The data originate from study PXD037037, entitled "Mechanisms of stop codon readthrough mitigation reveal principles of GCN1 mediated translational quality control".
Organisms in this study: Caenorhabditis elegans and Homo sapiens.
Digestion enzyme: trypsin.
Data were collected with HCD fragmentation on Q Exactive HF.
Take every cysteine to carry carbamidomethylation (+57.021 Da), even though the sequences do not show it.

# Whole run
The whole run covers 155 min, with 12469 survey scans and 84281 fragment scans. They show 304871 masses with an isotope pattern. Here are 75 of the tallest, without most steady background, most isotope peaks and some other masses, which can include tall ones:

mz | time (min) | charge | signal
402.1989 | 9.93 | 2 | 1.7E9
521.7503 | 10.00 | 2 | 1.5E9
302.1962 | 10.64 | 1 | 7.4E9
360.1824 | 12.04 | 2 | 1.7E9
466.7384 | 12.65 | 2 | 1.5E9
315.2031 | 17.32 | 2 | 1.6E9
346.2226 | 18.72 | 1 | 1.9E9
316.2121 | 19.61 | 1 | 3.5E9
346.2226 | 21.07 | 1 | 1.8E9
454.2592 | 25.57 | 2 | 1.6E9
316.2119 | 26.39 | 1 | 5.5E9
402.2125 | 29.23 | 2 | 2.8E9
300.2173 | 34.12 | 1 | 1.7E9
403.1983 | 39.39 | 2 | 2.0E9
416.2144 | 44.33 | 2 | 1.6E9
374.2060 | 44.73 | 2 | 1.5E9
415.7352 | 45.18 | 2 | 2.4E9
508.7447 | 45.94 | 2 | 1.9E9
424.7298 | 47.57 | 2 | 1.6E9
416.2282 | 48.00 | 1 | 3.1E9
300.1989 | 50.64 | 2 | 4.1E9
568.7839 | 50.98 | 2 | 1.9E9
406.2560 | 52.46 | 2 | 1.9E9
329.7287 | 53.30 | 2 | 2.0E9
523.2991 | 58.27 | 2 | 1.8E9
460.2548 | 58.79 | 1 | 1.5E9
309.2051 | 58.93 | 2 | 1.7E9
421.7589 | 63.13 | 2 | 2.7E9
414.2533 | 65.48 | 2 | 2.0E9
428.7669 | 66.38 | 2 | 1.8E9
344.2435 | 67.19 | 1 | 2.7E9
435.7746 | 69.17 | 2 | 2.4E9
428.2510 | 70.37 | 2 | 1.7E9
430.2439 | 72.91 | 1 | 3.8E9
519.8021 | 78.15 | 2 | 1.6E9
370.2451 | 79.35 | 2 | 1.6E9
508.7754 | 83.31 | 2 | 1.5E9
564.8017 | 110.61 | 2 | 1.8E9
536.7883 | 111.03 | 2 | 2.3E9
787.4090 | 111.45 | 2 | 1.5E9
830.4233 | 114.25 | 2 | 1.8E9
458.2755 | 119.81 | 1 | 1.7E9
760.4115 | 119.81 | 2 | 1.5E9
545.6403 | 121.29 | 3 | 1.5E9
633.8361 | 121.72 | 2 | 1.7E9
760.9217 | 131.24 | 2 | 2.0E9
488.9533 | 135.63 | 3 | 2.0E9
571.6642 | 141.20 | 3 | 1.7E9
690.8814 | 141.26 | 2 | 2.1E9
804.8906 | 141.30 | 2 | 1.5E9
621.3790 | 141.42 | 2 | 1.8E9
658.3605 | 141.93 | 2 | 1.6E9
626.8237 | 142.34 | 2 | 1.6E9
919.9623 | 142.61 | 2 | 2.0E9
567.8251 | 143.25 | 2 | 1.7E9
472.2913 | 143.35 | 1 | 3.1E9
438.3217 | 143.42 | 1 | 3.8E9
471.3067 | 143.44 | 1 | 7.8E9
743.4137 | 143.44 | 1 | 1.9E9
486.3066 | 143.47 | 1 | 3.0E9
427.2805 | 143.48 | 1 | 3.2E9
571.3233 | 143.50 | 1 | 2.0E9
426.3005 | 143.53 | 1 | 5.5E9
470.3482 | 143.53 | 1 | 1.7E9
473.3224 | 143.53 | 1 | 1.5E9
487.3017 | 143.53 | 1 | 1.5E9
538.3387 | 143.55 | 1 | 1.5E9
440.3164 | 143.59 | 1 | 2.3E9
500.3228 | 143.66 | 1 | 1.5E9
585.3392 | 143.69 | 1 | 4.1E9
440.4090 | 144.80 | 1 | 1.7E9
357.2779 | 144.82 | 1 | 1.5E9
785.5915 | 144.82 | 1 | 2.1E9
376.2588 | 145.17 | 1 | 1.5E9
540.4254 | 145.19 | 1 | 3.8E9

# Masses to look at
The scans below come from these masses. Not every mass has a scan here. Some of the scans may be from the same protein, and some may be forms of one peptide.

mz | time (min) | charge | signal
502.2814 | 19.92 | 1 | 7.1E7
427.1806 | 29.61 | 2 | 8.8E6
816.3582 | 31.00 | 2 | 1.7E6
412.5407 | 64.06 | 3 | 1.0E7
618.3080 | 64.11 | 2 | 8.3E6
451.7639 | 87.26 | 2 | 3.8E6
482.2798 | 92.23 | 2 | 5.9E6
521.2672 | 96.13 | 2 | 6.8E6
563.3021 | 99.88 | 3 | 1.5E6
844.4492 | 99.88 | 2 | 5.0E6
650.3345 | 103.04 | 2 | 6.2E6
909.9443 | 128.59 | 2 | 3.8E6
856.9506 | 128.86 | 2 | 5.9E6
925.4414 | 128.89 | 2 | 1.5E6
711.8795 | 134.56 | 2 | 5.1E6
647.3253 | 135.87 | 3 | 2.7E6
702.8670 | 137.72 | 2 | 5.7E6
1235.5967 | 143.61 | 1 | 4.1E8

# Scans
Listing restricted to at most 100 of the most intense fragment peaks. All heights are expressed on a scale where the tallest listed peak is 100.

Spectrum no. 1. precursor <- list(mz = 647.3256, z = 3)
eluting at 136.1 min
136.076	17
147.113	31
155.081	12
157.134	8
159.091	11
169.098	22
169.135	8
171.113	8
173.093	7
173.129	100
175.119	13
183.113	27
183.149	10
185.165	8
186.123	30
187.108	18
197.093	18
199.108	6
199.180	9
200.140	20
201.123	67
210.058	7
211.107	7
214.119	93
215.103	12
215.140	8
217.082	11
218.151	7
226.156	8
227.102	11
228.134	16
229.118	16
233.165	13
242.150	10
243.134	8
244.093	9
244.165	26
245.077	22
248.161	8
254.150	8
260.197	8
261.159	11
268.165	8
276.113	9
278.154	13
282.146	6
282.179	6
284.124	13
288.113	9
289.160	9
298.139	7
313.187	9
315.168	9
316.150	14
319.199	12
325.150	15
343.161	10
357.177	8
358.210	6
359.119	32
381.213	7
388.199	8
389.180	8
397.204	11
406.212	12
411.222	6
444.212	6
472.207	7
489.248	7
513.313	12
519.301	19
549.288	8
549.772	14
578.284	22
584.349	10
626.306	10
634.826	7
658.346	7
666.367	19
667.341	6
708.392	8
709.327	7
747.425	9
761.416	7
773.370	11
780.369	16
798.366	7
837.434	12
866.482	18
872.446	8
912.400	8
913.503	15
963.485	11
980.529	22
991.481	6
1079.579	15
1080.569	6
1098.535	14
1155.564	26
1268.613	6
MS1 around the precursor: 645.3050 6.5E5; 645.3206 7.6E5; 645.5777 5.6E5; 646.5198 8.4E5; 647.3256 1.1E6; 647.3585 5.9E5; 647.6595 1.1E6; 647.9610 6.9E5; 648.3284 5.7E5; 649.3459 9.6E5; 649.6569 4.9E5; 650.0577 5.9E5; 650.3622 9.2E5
Fragment matches: {"y1": 147.11, "a2": 173.13, "b2-H2O": 183.11, "b2": 201.12, "y2-H2O": 226.16, "y2": 244.17, "internal-LGP": 268.17, "internal-GPE": 284.12, "b3-H2O": 298.14, "b3": 316.15, "internal-ENL": 357.18, "y3": 358.21, "internal-DEN": 359.12, "internal-LDEN": 472.21, "y4": 489.25, "y9^2+": 549.77, "y10^2+": 578.28, "y5": 626.31, "y11^2+": 634.83, "y6": 773.37, "y7": 872.45, "y9": 1098.54, "y10": 1155.56}
Proposed peptide: SLDENLLGPEVFHMNPK (confidence 0.99)
Source protein: Calponin-homology (CH) domain-containing protein (cpt-2, G5ECS9)
Probably mixed in: VNVNSLFLQMK, charge 2, m/z 646.86; its peaks: b2 214.12, y2 278.15, b3 313.19, y3 406.21, y5 666.37, y7 866.48, y8 980.53

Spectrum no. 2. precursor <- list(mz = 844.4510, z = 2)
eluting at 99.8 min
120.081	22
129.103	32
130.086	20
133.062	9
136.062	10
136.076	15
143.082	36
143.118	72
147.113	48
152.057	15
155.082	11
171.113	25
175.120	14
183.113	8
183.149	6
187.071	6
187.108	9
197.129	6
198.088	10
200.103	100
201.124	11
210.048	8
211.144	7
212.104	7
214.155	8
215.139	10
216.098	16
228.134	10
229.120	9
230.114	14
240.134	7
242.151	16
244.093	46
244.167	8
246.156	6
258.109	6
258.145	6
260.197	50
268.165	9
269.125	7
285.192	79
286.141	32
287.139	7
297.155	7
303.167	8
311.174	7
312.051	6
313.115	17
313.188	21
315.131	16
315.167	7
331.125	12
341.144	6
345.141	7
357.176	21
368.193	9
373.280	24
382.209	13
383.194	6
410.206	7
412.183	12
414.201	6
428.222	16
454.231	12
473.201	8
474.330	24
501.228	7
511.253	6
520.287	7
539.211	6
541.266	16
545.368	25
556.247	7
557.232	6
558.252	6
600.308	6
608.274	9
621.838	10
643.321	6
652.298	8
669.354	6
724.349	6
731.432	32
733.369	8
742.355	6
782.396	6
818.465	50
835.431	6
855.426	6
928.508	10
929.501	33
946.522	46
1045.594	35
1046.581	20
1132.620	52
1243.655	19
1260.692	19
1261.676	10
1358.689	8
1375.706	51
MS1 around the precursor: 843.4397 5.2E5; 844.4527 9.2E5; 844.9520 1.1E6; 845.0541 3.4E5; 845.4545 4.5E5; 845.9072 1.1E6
Fragment matches: {"y1-H2O": 129.10, "y1-NH3": 130.09, "b2": 143.08, "internal-GI-CO": 143.12, "y1": 147.11, "internal-GI": 171.11, "internal-GE": 187.07, "internal-SV": 187.11, "internal-TI-H2O": 197.13, "internal-QS-H2O": 198.09, "b3": 200.10, "internal-ID-CO": 201.12, "internal-TI": 215.14, "internal-QS": 216.10, "internal-VQ": 228.13, "internal-ID": 229.12, "internal-AGI": 242.15, "internal-DQ": 244.09, "internal-GEA": 258.11, "y2": 260.20, "a4": 285.19, "internal-GID": 286.14, "internal-QSV-H2O": 297.16, "internal-DQS-H2O": 313.12, "b4": 313.19, "internal-QSV": 315.17, "internal-DQS": 331.13, "internal-SGEA": 345.14, "internal-IDQ": 357.18, "y3": 373.28, "b5-H2O": 410.21, "internal-GIDQ": 414.20, "y4": 474.33, "y5": 545.37, "y12-H2O^2+": 621.84, "y7": 731.43, "y8": 818.47, "y9-H2O": 928.51, "y9-NH3": 929.50, "y9": 946.52, "y10": 1045.59, "y11": 1132.62, "y12-NH3": 1243.66, "y12": 1260.69, "y13-NH3": 1358.69, "y13": 1375.71}
Proposed peptide: AAGIDQSVQSGEATILK (confidence 0.99)
Source protein: WSN domain-containing protein (moa-1, C3JXD8)

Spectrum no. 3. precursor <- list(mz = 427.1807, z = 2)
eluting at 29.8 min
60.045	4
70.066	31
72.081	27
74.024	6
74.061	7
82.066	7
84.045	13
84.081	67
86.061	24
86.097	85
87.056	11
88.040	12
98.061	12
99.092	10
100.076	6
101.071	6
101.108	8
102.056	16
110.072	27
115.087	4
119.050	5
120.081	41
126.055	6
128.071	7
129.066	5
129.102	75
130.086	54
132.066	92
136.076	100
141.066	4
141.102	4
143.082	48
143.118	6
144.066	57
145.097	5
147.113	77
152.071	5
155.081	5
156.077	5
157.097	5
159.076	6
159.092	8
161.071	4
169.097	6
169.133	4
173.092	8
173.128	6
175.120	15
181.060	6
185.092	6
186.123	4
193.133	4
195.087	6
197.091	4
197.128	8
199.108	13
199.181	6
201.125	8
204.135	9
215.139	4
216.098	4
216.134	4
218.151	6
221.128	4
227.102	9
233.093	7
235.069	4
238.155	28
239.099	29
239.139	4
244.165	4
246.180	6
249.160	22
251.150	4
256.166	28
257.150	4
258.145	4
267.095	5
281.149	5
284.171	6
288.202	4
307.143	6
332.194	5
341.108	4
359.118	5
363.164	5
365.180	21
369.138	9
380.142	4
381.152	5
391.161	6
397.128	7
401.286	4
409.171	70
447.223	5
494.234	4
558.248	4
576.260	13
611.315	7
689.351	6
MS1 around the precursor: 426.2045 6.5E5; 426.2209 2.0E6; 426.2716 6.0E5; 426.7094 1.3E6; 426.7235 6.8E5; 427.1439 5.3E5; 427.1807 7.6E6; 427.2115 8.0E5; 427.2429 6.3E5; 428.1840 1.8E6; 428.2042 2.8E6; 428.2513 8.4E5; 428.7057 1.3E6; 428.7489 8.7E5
Fragment matches: {"imm V": 72.08, "a1": 74.06, "imm E-H2O": 84.05, "imm K-NH3": 84.08, "imm K": 101.11, "imm E": 102.06, "y1-H2O": 129.10, "y1-NH3": 130.09, "b2-H2O": 141.07, "y1": 147.11, "b2": 159.08, "b3": 258.15, "y2": 307.14}
Proposed peptide: TGVCECK (confidence 0.25)
Source protein: Agrin (agr-1, G5EG68), if the peptide is right

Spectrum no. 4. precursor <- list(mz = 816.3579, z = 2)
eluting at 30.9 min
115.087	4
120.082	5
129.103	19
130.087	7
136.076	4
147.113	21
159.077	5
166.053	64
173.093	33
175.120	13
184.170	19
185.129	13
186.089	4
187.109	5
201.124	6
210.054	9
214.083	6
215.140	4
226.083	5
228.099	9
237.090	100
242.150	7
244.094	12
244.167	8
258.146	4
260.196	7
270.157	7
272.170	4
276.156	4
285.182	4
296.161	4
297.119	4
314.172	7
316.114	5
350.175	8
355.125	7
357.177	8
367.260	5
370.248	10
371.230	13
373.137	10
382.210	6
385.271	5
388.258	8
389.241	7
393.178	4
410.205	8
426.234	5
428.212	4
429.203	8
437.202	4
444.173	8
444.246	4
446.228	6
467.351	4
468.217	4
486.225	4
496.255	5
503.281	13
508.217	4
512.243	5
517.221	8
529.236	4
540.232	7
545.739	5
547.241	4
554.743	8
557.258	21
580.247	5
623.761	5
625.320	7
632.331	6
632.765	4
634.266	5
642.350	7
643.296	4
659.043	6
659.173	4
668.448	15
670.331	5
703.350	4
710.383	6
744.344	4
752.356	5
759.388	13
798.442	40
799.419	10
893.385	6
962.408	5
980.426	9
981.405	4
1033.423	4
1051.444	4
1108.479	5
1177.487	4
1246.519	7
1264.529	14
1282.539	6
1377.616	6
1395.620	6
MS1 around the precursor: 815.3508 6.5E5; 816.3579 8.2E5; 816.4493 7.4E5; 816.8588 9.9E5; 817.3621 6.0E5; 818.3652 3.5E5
Fragment matches: {"y1": 166.05, "y2-CH4SO": 173.09, "y2": 237.09, "y3": 350.18, "y4": 437.20, "b11-H2O^2+": 517.22, "b12-H2O^2+": 545.74, "b5": 547.24, "b12^2+": 554.74, "b14-H2O^2+": 632.77, "b6": 634.27, "y11-H2O": 980.43, "b11-H2O": 1033.42, "b11": 1051.44, "b12": 1108.48, "b13-H2O": 1177.49, "b14-H2O": 1264.53, "b14": 1282.54, "b15-H2O": 1377.62, "b15": 1395.62}
Proposed peptide: KSDDTSTGASTGSSIAM[+15.9949] (confidence 0.95)
Source protein: Putative uncharacterized transposon-derived protein F54H12.3 (F54H12.3, P34457)

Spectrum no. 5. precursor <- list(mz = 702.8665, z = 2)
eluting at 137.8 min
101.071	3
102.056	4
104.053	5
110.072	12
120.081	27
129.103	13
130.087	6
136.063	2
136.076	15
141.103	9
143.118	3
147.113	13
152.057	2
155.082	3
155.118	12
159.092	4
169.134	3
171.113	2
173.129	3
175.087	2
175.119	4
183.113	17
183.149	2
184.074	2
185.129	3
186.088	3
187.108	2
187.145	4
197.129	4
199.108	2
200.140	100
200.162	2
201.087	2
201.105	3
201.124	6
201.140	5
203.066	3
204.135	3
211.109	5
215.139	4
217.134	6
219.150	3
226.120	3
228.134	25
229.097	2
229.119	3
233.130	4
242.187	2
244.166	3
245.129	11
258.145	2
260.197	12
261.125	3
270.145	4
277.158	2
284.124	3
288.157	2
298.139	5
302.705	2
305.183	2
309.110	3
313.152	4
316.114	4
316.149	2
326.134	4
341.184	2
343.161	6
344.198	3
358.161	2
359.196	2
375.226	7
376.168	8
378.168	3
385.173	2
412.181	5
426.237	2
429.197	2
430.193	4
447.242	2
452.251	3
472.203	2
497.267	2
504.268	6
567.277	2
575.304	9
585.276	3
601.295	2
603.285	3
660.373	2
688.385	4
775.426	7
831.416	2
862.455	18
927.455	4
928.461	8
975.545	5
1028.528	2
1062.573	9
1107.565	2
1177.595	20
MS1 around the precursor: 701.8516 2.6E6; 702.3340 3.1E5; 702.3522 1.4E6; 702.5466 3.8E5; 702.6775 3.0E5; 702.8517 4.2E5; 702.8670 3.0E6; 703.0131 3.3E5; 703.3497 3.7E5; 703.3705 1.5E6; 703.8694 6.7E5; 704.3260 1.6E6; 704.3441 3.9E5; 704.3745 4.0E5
Fragment matches: {"imm E": 102.06, "y1-H2O": 129.10, "y1-NH3": 130.09, "y1": 147.11, "internal-SL-CO": 173.13, "internal-SL-H2O": 183.11, "internal-LA": 185.13, "a2": 200.14, "internal-AE": 201.09, "internal-SL": 201.12, "internal-DS": 203.07, "b2-NH3": 211.11, "b2": 228.13, "internal-ID": 229.12, "y2-H2O": 242.19, "y2": 260.20, "internal-SLS-H2O": 270.15, "internal-SLS": 288.16, "internal-IDS-H2O": 298.14, "internal-AED": 316.11, "internal-IDS": 316.15, "b3-NH3": 326.13, "b3": 343.16, "internal-EDL": 358.16, "y3": 375.23, "b4-H2O": 412.18, "internal-LAED": 429.20, "b4": 430.19, "y4": 504.27, "y5": 575.30, "y6": 688.39, "y7": 775.43, "y8": 862.46, "y9": 975.55, "y10": 1062.57, "y11": 1177.60}
Proposed peptide: NIDSLSSLAEDLK (confidence 0.99)
Source protein: WSN domain-containing protein (moa-1, C3JXD8)
Probably mixed in: MPFVPTNYFTGK, charge 2, m/z 701.35; its peaks: y2 204.14, y3 305.18, b3 376.17, y4 452.25, y8 927.46

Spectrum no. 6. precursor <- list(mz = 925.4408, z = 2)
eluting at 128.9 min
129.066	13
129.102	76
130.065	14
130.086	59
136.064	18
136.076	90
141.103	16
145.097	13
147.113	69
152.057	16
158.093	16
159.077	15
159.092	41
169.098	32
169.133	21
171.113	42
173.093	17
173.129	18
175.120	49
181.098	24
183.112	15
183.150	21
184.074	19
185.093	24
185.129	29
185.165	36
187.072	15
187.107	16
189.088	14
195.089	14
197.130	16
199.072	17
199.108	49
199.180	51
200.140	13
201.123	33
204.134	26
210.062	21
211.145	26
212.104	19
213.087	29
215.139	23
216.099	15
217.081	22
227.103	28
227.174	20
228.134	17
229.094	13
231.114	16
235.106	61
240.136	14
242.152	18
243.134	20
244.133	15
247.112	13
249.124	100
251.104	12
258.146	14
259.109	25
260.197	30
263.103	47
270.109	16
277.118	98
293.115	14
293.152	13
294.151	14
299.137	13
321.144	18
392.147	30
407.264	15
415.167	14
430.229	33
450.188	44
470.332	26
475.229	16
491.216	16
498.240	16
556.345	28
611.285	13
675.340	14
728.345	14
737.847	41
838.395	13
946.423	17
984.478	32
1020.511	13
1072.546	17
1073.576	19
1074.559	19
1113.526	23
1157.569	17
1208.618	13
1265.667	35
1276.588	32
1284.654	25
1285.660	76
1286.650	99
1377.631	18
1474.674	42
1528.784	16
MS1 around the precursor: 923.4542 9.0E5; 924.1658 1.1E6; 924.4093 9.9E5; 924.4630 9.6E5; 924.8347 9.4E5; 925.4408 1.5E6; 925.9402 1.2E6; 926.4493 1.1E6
Fragment matches: {"y1-H2O": 129.10, "y1-NH3": 130.09, "imm Y": 136.08, "y1": 147.11, "a2": 249.12, "b2-H2O": 259.11, "y2": 260.20, "b2": 277.12, "y3": 407.26, "internal-PTYE": 491.22, "y13^2+": 737.85, "y9": 984.48, "y10": 1113.53, "y11": 1276.59, "y12": 1377.63, "y13": 1474.67}
Proposed peptide: EFVPTYESCSTAAFLK (confidence 0.99)
Source protein: Calponin-homology (CH) domain-containing protein (cpt-2, G5ECS9)

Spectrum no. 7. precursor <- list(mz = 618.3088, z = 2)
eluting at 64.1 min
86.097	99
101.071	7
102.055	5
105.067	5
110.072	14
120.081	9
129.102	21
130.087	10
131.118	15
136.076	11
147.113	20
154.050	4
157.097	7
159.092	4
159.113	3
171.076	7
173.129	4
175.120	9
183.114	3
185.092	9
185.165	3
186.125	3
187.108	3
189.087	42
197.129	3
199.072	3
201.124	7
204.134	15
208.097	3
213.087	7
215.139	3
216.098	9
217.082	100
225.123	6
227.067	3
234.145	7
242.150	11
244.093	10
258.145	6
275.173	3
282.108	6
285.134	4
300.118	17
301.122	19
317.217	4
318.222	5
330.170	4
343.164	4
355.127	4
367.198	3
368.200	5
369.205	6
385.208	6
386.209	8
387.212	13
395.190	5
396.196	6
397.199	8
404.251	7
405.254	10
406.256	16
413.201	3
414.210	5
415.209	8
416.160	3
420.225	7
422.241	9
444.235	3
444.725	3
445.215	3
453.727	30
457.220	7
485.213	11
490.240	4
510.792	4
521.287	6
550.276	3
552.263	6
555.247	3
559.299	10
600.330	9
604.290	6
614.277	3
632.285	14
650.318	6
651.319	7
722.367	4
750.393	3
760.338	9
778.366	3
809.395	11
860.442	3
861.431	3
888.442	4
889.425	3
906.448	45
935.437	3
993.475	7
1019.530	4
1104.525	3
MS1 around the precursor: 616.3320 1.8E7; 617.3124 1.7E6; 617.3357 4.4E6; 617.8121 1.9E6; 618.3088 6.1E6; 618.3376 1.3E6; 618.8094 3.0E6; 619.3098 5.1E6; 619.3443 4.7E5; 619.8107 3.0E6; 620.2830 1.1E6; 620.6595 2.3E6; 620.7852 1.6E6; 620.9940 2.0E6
Fragment matches: {"imm L/I": 86.10, "imm Q": 101.07, "imm E": 102.06, "imm H": 110.07, "imm F": 120.08, "y1-H2O": 129.10, "y1-NH3": 130.09, "imm Y": 136.08, "y1": 147.11, "internal-PS-CO": 157.10, "internal-PS": 185.09, "a2": 189.09, "b2-H2O": 199.07, "b2": 217.08, "y2-NH3": 258.15, "y2": 275.17, "internal-HF": 285.13, "b3": 330.17, "y6-H2O^2+": 396.20, "y3": 422.24, "y7-H2O^2+": 444.73, "y7-NH3^2+": 445.22, "y7^2+": 453.73, "internal-PSYH": 485.21, "y4": 559.30, "internal-PSYHF": 632.29, "y5": 722.37, "internal-PSYHFQ": 760.34, "y6": 809.40, "y7-H2O": 888.44, "y7-NH3": 889.43, "y7": 906.45, "y8": 1019.53}
Proposed peptide: SEIPSYHFQK (confidence 0.99)
Source protein: Calponin-homology (CH) domain-containing protein (cpt-2, G5ECS9)

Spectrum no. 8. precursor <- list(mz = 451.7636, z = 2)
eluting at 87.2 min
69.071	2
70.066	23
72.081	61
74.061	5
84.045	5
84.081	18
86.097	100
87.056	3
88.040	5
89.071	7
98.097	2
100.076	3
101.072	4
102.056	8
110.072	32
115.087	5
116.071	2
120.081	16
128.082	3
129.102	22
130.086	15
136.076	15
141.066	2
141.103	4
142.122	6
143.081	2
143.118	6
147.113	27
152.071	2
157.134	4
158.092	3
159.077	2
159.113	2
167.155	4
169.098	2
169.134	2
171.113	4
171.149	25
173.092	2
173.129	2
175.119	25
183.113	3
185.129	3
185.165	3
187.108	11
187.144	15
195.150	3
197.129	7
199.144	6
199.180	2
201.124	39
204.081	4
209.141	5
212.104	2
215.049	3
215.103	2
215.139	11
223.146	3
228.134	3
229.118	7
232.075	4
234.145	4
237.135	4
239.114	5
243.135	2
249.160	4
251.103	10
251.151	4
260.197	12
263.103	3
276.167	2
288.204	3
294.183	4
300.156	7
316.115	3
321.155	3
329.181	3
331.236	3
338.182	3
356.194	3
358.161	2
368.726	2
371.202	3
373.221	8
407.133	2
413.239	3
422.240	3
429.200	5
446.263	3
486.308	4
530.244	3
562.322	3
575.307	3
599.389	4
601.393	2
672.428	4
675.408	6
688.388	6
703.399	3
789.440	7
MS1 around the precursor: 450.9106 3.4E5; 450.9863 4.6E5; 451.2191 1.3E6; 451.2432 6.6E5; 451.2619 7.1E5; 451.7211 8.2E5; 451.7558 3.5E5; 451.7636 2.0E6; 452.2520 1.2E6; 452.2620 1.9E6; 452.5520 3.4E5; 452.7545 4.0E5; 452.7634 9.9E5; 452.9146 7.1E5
Fragment matches: {"imm T": 74.06, "imm E-H2O": 84.05, "imm K-NH3": 84.08, "imm L/I": 86.10, "imm D": 88.04, "imm E": 102.06, "y1-H2O": 129.10, "y1-NH3": 130.09, "y1": 147.11, "a2": 187.14, "b2-H2O": 197.13, "b2": 215.14, "y2": 260.20, "internal-DAI": 300.16, "internal-EDA": 316.12, "y3": 331.24, "internal-LED": 358.16, "internal-LEDA": 429.20, "y4": 446.26, "y5": 575.31, "y6": 688.39, "y7": 789.44}
Proposed peptide: ITLEDAIK (confidence 0.50); ITIEDAIK (confidence 0.50)
Source protein: Probable Na(+)/H(+) antiporter nhx-3 (nhx-3, O16452) (or a close relative)

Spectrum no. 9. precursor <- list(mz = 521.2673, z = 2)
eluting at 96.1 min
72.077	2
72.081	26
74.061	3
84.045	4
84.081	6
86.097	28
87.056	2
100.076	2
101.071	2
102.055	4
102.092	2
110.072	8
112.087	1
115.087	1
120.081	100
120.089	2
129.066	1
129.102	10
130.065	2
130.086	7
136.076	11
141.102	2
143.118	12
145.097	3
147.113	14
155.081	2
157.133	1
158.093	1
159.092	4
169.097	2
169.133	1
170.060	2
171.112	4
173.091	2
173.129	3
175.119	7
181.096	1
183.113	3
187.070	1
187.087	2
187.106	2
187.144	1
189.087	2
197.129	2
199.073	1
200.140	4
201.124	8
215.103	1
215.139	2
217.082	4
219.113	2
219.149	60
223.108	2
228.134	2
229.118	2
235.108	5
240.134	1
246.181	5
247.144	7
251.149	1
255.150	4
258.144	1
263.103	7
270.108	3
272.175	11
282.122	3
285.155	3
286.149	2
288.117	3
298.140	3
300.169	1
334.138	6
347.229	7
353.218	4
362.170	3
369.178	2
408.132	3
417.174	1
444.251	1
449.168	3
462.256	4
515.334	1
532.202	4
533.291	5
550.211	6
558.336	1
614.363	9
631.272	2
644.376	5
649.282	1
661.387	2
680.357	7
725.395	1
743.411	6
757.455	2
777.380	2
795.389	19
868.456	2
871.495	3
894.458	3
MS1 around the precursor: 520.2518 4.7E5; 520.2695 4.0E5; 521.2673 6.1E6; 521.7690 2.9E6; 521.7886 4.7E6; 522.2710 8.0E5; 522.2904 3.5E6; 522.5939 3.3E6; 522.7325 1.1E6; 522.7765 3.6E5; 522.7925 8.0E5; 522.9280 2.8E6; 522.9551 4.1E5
Fragment matches: {"imm V": 72.08, "imm T": 74.06, "imm K-NH3": 84.08, "imm F": 120.08, "y1-H2O": 129.10, "y1-NH3": 130.09, "y1": 147.11, "internal-TV-CO": 173.13, "internal-TV-H2O": 183.11, "internal-AD": 187.07, "internal-VD-CO": 187.11, "internal-DT-CO": 189.09, "internal-DT-H2O": 199.07, "internal-TV": 201.12, "internal-VD": 215.10, "internal-DT": 217.08, "internal-FA": 219.11, "a2": 219.15, "internal-DF-CO": 235.11, "y2": 246.18, "b2": 247.14, "y5-H2O^2+": 258.14, "internal-DF": 263.10, "internal-ADT-H2O": 270.11, "internal-ADT": 288.12, "internal-DFA": 334.14, "y3": 347.23, "b3": 362.17, "y4-H2O": 444.25, "internal-DFAD": 449.17, "y4": 462.26, "y5": 533.29, "y6": 680.36, "y7-H2O": 777.38, "y7": 795.39, "y8": 894.46}
Proposed peptide: FVDFADTVK (confidence 0.99)
Source protein: WSN domain-containing protein (moa-1, C3JXD8)

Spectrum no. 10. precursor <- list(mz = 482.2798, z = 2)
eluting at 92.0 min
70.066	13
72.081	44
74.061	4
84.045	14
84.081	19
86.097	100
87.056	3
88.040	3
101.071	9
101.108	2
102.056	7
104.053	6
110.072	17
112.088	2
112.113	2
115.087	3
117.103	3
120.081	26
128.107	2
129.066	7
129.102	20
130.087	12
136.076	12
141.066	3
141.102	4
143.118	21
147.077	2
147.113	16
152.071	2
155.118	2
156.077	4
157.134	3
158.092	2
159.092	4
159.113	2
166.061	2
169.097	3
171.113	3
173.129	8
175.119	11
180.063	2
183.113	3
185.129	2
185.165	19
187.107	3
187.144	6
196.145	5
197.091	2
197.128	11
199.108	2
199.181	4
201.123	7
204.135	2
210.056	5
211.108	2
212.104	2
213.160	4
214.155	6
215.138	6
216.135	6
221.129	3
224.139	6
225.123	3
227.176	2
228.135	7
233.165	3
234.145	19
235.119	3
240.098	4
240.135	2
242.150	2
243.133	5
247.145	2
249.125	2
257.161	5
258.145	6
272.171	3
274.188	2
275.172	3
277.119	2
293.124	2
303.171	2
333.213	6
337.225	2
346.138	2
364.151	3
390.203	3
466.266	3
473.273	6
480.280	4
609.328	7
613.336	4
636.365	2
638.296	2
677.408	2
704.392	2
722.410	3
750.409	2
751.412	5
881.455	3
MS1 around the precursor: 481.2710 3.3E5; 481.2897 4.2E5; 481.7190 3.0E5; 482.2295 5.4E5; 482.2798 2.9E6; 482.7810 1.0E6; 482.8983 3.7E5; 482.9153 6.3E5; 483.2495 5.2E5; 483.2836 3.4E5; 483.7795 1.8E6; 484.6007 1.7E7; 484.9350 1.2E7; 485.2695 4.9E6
Fragment matches: {"imm V": 72.08, "imm E-H2O": 84.05, "imm K-NH3": 84.08, "imm L/I": 86.10, "a1": 101.07, "imm K": 101.11, "imm E": 102.06, "imm F": 120.08, "y1-H2O": 129.10, "y1-NH3": 130.09, "y1": 147.11, "internal-VS-CO": 159.11, "internal-VS-H2O": 169.10, "internal-VS": 187.11, "internal-LI-CO": 199.18, "a2": 214.16, "internal-IE-CO": 215.14, "y2-H2O": 216.14, "b2-H2O": 224.14, "b2-NH3": 225.12, "internal-LI": 227.18, "y2": 234.15, "b2": 242.15, "internal-IE": 243.13, "internal-FV": 247.15, "internal-EF-CO": 249.13, "internal-EF": 277.12, "y3": 333.21, "b3-H2O": 337.23, "internal-IEF": 390.20, "b4-H2O": 466.27, "precursor-H2O^2+": 473.27, "y4": 480.28, "y5": 609.33, "b5-H2O": 613.34, "y6-H2O": 704.39, "y6": 722.41}
Proposed peptide: QLIEFVSK (confidence 0.95)
Source protein: WSN domain-containing protein (moa-1, C3JXD8)

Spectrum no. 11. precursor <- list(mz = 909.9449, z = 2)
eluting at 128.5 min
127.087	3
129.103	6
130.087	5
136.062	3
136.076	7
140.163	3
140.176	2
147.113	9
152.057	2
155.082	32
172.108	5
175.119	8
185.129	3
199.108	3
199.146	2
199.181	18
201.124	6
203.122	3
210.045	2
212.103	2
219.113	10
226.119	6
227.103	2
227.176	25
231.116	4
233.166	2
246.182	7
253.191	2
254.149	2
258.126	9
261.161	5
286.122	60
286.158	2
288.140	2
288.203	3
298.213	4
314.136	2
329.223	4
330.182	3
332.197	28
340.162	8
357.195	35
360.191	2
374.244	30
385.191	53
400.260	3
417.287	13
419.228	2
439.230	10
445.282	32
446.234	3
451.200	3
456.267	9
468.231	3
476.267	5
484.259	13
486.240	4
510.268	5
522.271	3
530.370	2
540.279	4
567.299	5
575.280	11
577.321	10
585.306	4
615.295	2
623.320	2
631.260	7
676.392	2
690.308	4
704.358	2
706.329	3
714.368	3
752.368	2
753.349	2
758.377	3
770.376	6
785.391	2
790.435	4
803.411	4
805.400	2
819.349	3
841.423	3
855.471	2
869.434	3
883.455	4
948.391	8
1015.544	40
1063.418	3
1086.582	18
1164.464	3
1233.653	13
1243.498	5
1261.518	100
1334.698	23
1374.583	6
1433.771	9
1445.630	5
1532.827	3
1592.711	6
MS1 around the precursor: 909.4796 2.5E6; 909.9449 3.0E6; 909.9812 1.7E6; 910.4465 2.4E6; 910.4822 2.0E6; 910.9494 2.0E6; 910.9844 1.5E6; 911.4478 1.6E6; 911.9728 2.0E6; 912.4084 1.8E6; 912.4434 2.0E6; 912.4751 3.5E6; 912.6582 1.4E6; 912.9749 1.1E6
Fragment matches: {"y1": 175.12, "a2": 199.18, "b2": 227.18, "internal-PTD": 314.14, "internal-IFA": 332.20, "b3": 374.24, "a4": 417.29, "b4": 445.28, "y4": 446.23, "y5": 575.28, "y11^2+": 631.26, "y6": 690.31, "y7": 819.35, "y8": 948.39, "y9": 1063.42, "y10": 1164.46, "y11-H2O": 1243.50, "y11": 1261.52, "y13": 1445.63, "y14": 1592.71}
Proposed peptide: IIFAIPTDEEDEAAER (confidence 0.99)
Source protein: Skp1-related protein (skr-9, G5EFA9)

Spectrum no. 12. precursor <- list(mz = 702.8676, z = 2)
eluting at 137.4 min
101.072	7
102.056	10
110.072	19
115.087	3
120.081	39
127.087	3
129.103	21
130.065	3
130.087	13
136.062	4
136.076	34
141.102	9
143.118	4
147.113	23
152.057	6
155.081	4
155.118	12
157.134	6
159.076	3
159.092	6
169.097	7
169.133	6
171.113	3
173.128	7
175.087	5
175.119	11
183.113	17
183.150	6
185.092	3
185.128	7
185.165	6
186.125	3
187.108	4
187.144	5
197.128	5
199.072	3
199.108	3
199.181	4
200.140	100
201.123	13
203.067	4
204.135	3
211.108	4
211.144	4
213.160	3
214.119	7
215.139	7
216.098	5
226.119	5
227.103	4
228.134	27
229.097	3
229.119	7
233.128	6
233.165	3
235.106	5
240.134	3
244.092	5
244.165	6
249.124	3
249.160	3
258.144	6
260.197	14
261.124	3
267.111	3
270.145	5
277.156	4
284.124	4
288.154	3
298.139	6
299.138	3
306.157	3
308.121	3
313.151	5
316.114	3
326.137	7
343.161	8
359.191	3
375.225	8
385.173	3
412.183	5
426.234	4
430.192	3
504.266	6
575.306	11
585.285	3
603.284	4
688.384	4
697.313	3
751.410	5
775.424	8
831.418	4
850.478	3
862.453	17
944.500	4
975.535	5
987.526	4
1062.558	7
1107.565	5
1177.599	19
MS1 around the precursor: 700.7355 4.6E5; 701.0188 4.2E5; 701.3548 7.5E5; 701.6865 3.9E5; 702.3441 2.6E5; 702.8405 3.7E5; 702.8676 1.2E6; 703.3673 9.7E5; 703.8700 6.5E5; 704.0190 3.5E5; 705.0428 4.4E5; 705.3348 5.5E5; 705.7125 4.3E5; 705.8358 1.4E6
Same precursor as scan 5 and at about the same time. Recurring here: that scan's y4, y5, y6, y7, y8, y9, y10 and y11.
Fragment matches: {"imm E": 102.06, "y1-H2O": 129.10, "y1-NH3": 130.09, "y1": 147.11, "a2": 200.14, "b2-NH3": 211.11, "b2": 228.13, "y2": 260.20, "internal-SLS-H2O": 270.15, "internal-SLS": 288.15, "internal-AED": 316.11, "b3-NH3": 326.14, "b3": 343.16, "internal-SSLA": 359.19, "y3": 375.23, "b4-H2O": 412.18, "b4": 430.19, "y4": 504.27, "y5": 575.31, "y6": 688.38, "y7": 775.42, "y8": 862.45, "y9": 975.54, "y10": 1062.56, "y11": 1177.60}
Proposed peptide: NIDSLSSLAEDLK (confidence 0.99)
Source protein: WSN domain-containing protein (moa-1, C3JXD8)

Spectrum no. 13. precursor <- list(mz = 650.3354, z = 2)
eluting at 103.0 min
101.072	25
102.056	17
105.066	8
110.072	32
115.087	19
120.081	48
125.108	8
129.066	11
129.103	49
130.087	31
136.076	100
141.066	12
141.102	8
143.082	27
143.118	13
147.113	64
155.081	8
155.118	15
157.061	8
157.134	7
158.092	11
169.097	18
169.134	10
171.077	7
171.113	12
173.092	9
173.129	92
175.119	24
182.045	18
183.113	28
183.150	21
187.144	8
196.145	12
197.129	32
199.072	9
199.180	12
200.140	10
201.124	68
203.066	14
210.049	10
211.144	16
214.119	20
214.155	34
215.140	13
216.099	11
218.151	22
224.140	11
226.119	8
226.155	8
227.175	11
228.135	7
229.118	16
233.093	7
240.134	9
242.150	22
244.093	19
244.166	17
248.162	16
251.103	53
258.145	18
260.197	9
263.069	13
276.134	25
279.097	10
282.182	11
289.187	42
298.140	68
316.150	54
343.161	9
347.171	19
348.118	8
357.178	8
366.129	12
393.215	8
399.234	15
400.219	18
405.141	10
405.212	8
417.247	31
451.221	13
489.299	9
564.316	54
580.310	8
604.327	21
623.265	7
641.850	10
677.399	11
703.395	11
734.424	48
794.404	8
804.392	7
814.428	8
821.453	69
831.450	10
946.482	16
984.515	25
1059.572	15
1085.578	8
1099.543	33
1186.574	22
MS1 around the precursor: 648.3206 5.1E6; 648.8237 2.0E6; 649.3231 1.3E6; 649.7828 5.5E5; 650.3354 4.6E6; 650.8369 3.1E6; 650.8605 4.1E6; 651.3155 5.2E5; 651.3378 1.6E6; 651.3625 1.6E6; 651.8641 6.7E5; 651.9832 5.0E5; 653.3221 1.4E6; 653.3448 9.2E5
Fragment matches: {"imm Q": 101.07, "internal-AA-CO": 115.09, "imm F": 120.08, "y1-H2O": 129.10, "y1-NH3": 130.09, "imm Y": 136.08, "internal-AA": 143.08, "internal-GI-CO": 143.12, "y1": 147.11, "internal-GI": 171.11, "a2": 173.13, "b2-H2O": 183.11, "y2-H2O": 200.14, "b2": 201.12, "internal-SD": 203.07, "y2": 218.15, "internal-YS-H2O": 233.09, "internal-SGI-H2O": 240.13, "internal-YS": 251.10, "internal-SGI": 258.15, "internal-FQ": 276.13, "internal-DY": 279.10, "y3": 289.19, "b3-H2O": 298.14, "b3": 316.15, "internal-FQA": 347.17, "internal-SDY-H2O": 348.12, "internal-SDY": 366.13, "y4-H2O": 399.23, "y4-NH3": 400.22, "internal-SGIF": 405.21, "y4": 417.25, "y5": 564.32, "b6": 623.27, "y6": 677.40, "y7": 734.42, "y8": 821.45, "y9": 984.52, "y10": 1099.54, "y11": 1186.57}
Proposed peptide: LSDYSGIFQAAK (confidence 0.99)
Source protein: WSN domain-containing protein (moa-1, C3JXD8)
Probably mixed in: QLLDQVDQITK, charge 2, m/z 650.86; its peaks: b2 242.15, y2 248.16, y5 604.33, y6 703.40, y8 946.48, y9 1059.57

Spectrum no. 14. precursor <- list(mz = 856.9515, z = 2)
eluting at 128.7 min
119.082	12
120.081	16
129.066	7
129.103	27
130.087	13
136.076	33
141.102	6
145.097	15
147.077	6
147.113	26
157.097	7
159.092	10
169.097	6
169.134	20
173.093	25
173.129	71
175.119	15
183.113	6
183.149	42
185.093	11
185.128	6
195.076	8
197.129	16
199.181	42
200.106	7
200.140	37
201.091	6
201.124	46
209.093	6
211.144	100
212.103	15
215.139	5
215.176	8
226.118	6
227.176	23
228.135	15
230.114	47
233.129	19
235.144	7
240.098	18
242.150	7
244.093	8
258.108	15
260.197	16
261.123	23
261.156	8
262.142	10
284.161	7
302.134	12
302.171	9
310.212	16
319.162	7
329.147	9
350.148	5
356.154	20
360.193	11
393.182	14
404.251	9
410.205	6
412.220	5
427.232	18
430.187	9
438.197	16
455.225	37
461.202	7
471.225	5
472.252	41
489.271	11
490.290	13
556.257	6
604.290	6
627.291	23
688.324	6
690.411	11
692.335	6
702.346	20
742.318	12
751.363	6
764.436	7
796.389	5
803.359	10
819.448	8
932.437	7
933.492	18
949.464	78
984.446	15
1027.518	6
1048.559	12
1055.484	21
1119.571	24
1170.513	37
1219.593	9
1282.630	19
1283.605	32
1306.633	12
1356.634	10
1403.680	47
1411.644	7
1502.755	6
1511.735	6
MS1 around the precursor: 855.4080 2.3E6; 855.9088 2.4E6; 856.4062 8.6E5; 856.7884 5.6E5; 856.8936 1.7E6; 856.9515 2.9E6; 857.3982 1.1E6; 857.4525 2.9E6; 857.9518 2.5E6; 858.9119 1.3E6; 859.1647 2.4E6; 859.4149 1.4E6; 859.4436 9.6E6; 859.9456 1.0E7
Fragment matches: {"imm F": 120.08, "y1-H2O": 129.10, "y1-NH3": 130.09, "y1": 147.11, "a2": 183.15, "b2": 211.14, "y2": 262.14, "internal-VPS": 284.16, "b3": 310.21, "internal-NVPT": 412.22, "internal-PSGNV": 455.23, "internal-PTFD": 461.20, "y4": 489.27, "y5": 604.29, "y13^2+": 702.35, "y6": 751.36, "b8": 764.44, "y8-NH3": 932.44, "y8": 949.46, "y11": 1219.59, "y12": 1306.63, "y13": 1403.68, "y14": 1502.76}
Proposed peptide: LPVPSGNVPTFDNLDK (confidence 0.99)
Source protein: WSN domain-containing protein (moa-1, C3JXD8)
Probably mixed in: TAEQLDAELDAYMSR, charge 2, m/z 856.90; its peaks: b2 173.09, y1 175.12, b3 302.13, y4 556.26, y5 627.29, y6 742.32, y8 984.45, y9 1055.48, y10 1170.51

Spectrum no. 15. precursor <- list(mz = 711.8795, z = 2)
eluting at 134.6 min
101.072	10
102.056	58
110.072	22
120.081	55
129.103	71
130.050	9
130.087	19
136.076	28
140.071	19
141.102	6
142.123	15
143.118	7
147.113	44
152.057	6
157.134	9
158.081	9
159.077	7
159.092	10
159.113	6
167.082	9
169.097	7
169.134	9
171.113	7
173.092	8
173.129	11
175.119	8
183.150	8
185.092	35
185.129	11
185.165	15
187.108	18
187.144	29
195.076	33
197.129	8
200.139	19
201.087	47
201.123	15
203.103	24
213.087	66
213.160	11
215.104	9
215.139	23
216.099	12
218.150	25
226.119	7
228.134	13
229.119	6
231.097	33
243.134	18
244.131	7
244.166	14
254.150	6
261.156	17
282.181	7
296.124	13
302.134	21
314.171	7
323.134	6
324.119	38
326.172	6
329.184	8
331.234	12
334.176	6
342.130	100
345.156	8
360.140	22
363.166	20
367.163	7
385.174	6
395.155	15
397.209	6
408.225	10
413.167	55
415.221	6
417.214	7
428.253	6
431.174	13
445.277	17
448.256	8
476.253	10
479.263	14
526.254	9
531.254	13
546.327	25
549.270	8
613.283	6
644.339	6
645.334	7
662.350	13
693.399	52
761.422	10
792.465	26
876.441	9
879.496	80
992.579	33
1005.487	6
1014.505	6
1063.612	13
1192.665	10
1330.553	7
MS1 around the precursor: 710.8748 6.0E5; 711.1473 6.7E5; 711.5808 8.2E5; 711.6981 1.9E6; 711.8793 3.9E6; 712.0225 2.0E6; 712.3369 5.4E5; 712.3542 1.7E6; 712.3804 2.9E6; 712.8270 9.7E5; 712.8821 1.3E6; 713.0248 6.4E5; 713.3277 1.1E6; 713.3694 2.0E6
Fragment matches: {"a1": 102.06, "imm F": 120.08, "y1-H2O": 129.10, "y1-NH3": 130.09, "y1": 147.11, "internal-AL-CO": 157.13, "internal-SV-CO": 159.11, "internal-SV-H2O": 169.10, "internal-EA-CO": 173.09, "internal-AL": 185.13, "internal-SV": 187.11, "y2-H2O": 200.14, "internal-EA": 201.09, "y2-NH3": 201.12, "a2": 203.10, "b2-H2O": 213.09, "internal-TN": 216.10, "y2": 218.15, "internal-NI": 228.13, "b2": 231.10, "internal-TEA": 302.13, "internal-EAL": 314.17, "internal-TNI": 329.18, "y3": 331.23, "internal-SVF": 334.18, "b3-H2O": 342.13, "internal-FTN-H2O": 345.16, "b3": 360.14, "internal-FTN": 363.17, "b4-H2O": 413.17, "internal-TEAL": 415.22, "y4-NH3": 428.25, "b4": 431.17, "y4": 445.28, "internal-FTNI": 476.25, "b5-H2O": 526.25, "y5": 546.33, "b6-H2O": 613.28, "y6": 693.40, "y7": 792.47, "y8": 879.50, "y9": 992.58, "y10": 1063.61, "y11": 1192.67}
Proposed peptide: ETEALSVFTNIAK (confidence 0.99)
Source protein: WSN domain-containing protein (moa-1, C3JXD8)

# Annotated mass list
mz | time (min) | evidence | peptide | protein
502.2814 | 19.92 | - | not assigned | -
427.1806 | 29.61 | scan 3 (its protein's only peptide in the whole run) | TGVCECK (only a guess) | agr-1, if the peptide is right (rests on one peptide)
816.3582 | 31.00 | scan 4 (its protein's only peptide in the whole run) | KSDDTSTGASTGSSIAM[+15.9949] | F54H12.3 (rests on one peptide)
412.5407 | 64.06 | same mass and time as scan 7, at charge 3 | SEIPSYHFQK | cpt-2
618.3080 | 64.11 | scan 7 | SEIPSYHFQK | cpt-2
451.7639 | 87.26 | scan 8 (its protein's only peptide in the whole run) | ITLEDAIK (I or L uncertain) | nhx-3 (or a close relative) (rests on one peptide)
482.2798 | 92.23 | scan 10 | QLIEFVSK | moa-1
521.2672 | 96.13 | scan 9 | FVDFADTVK | moa-1
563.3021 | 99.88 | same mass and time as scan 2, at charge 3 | AAGIDQSVQSGEATILK | moa-1
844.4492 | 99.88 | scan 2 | AAGIDQSVQSGEATILK | moa-1
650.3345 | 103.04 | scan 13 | LSDYSGIFQAAK | moa-1
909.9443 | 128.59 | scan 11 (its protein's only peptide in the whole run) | IIFAIPTDEEDEAAER | skr-9 (rests on one peptide)
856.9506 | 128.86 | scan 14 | LPVPSGNVPTFDNLDK | moa-1
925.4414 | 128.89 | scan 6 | EFVPTYESCSTAAFLK | cpt-2
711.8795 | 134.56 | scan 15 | ETEALSVFTNIAK | moa-1
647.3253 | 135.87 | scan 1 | SLDENLLGPEVFHMNPK | cpt-2
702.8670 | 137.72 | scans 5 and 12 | NIDSLSSLAEDLK | moa-1
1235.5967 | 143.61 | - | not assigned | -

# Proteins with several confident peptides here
- Scans 1, 6 and 7: 3 peptides of Calponin-homology (CH) domain-containing protein (cpt-2, G5ECS9). These scans cover residues 31-40, 158-174 and 475-490 of its 646 residues.
- Scans 2, 5, 9, 10, 12, 13, 14 and 15: 7 peptides of WSN domain-containing protein (moa-1, C3JXD8). These scans cover residues 126-133, 259-271, 344-360, 372-380, 391-406, 571-583 and 664-675 of its 1238 residues.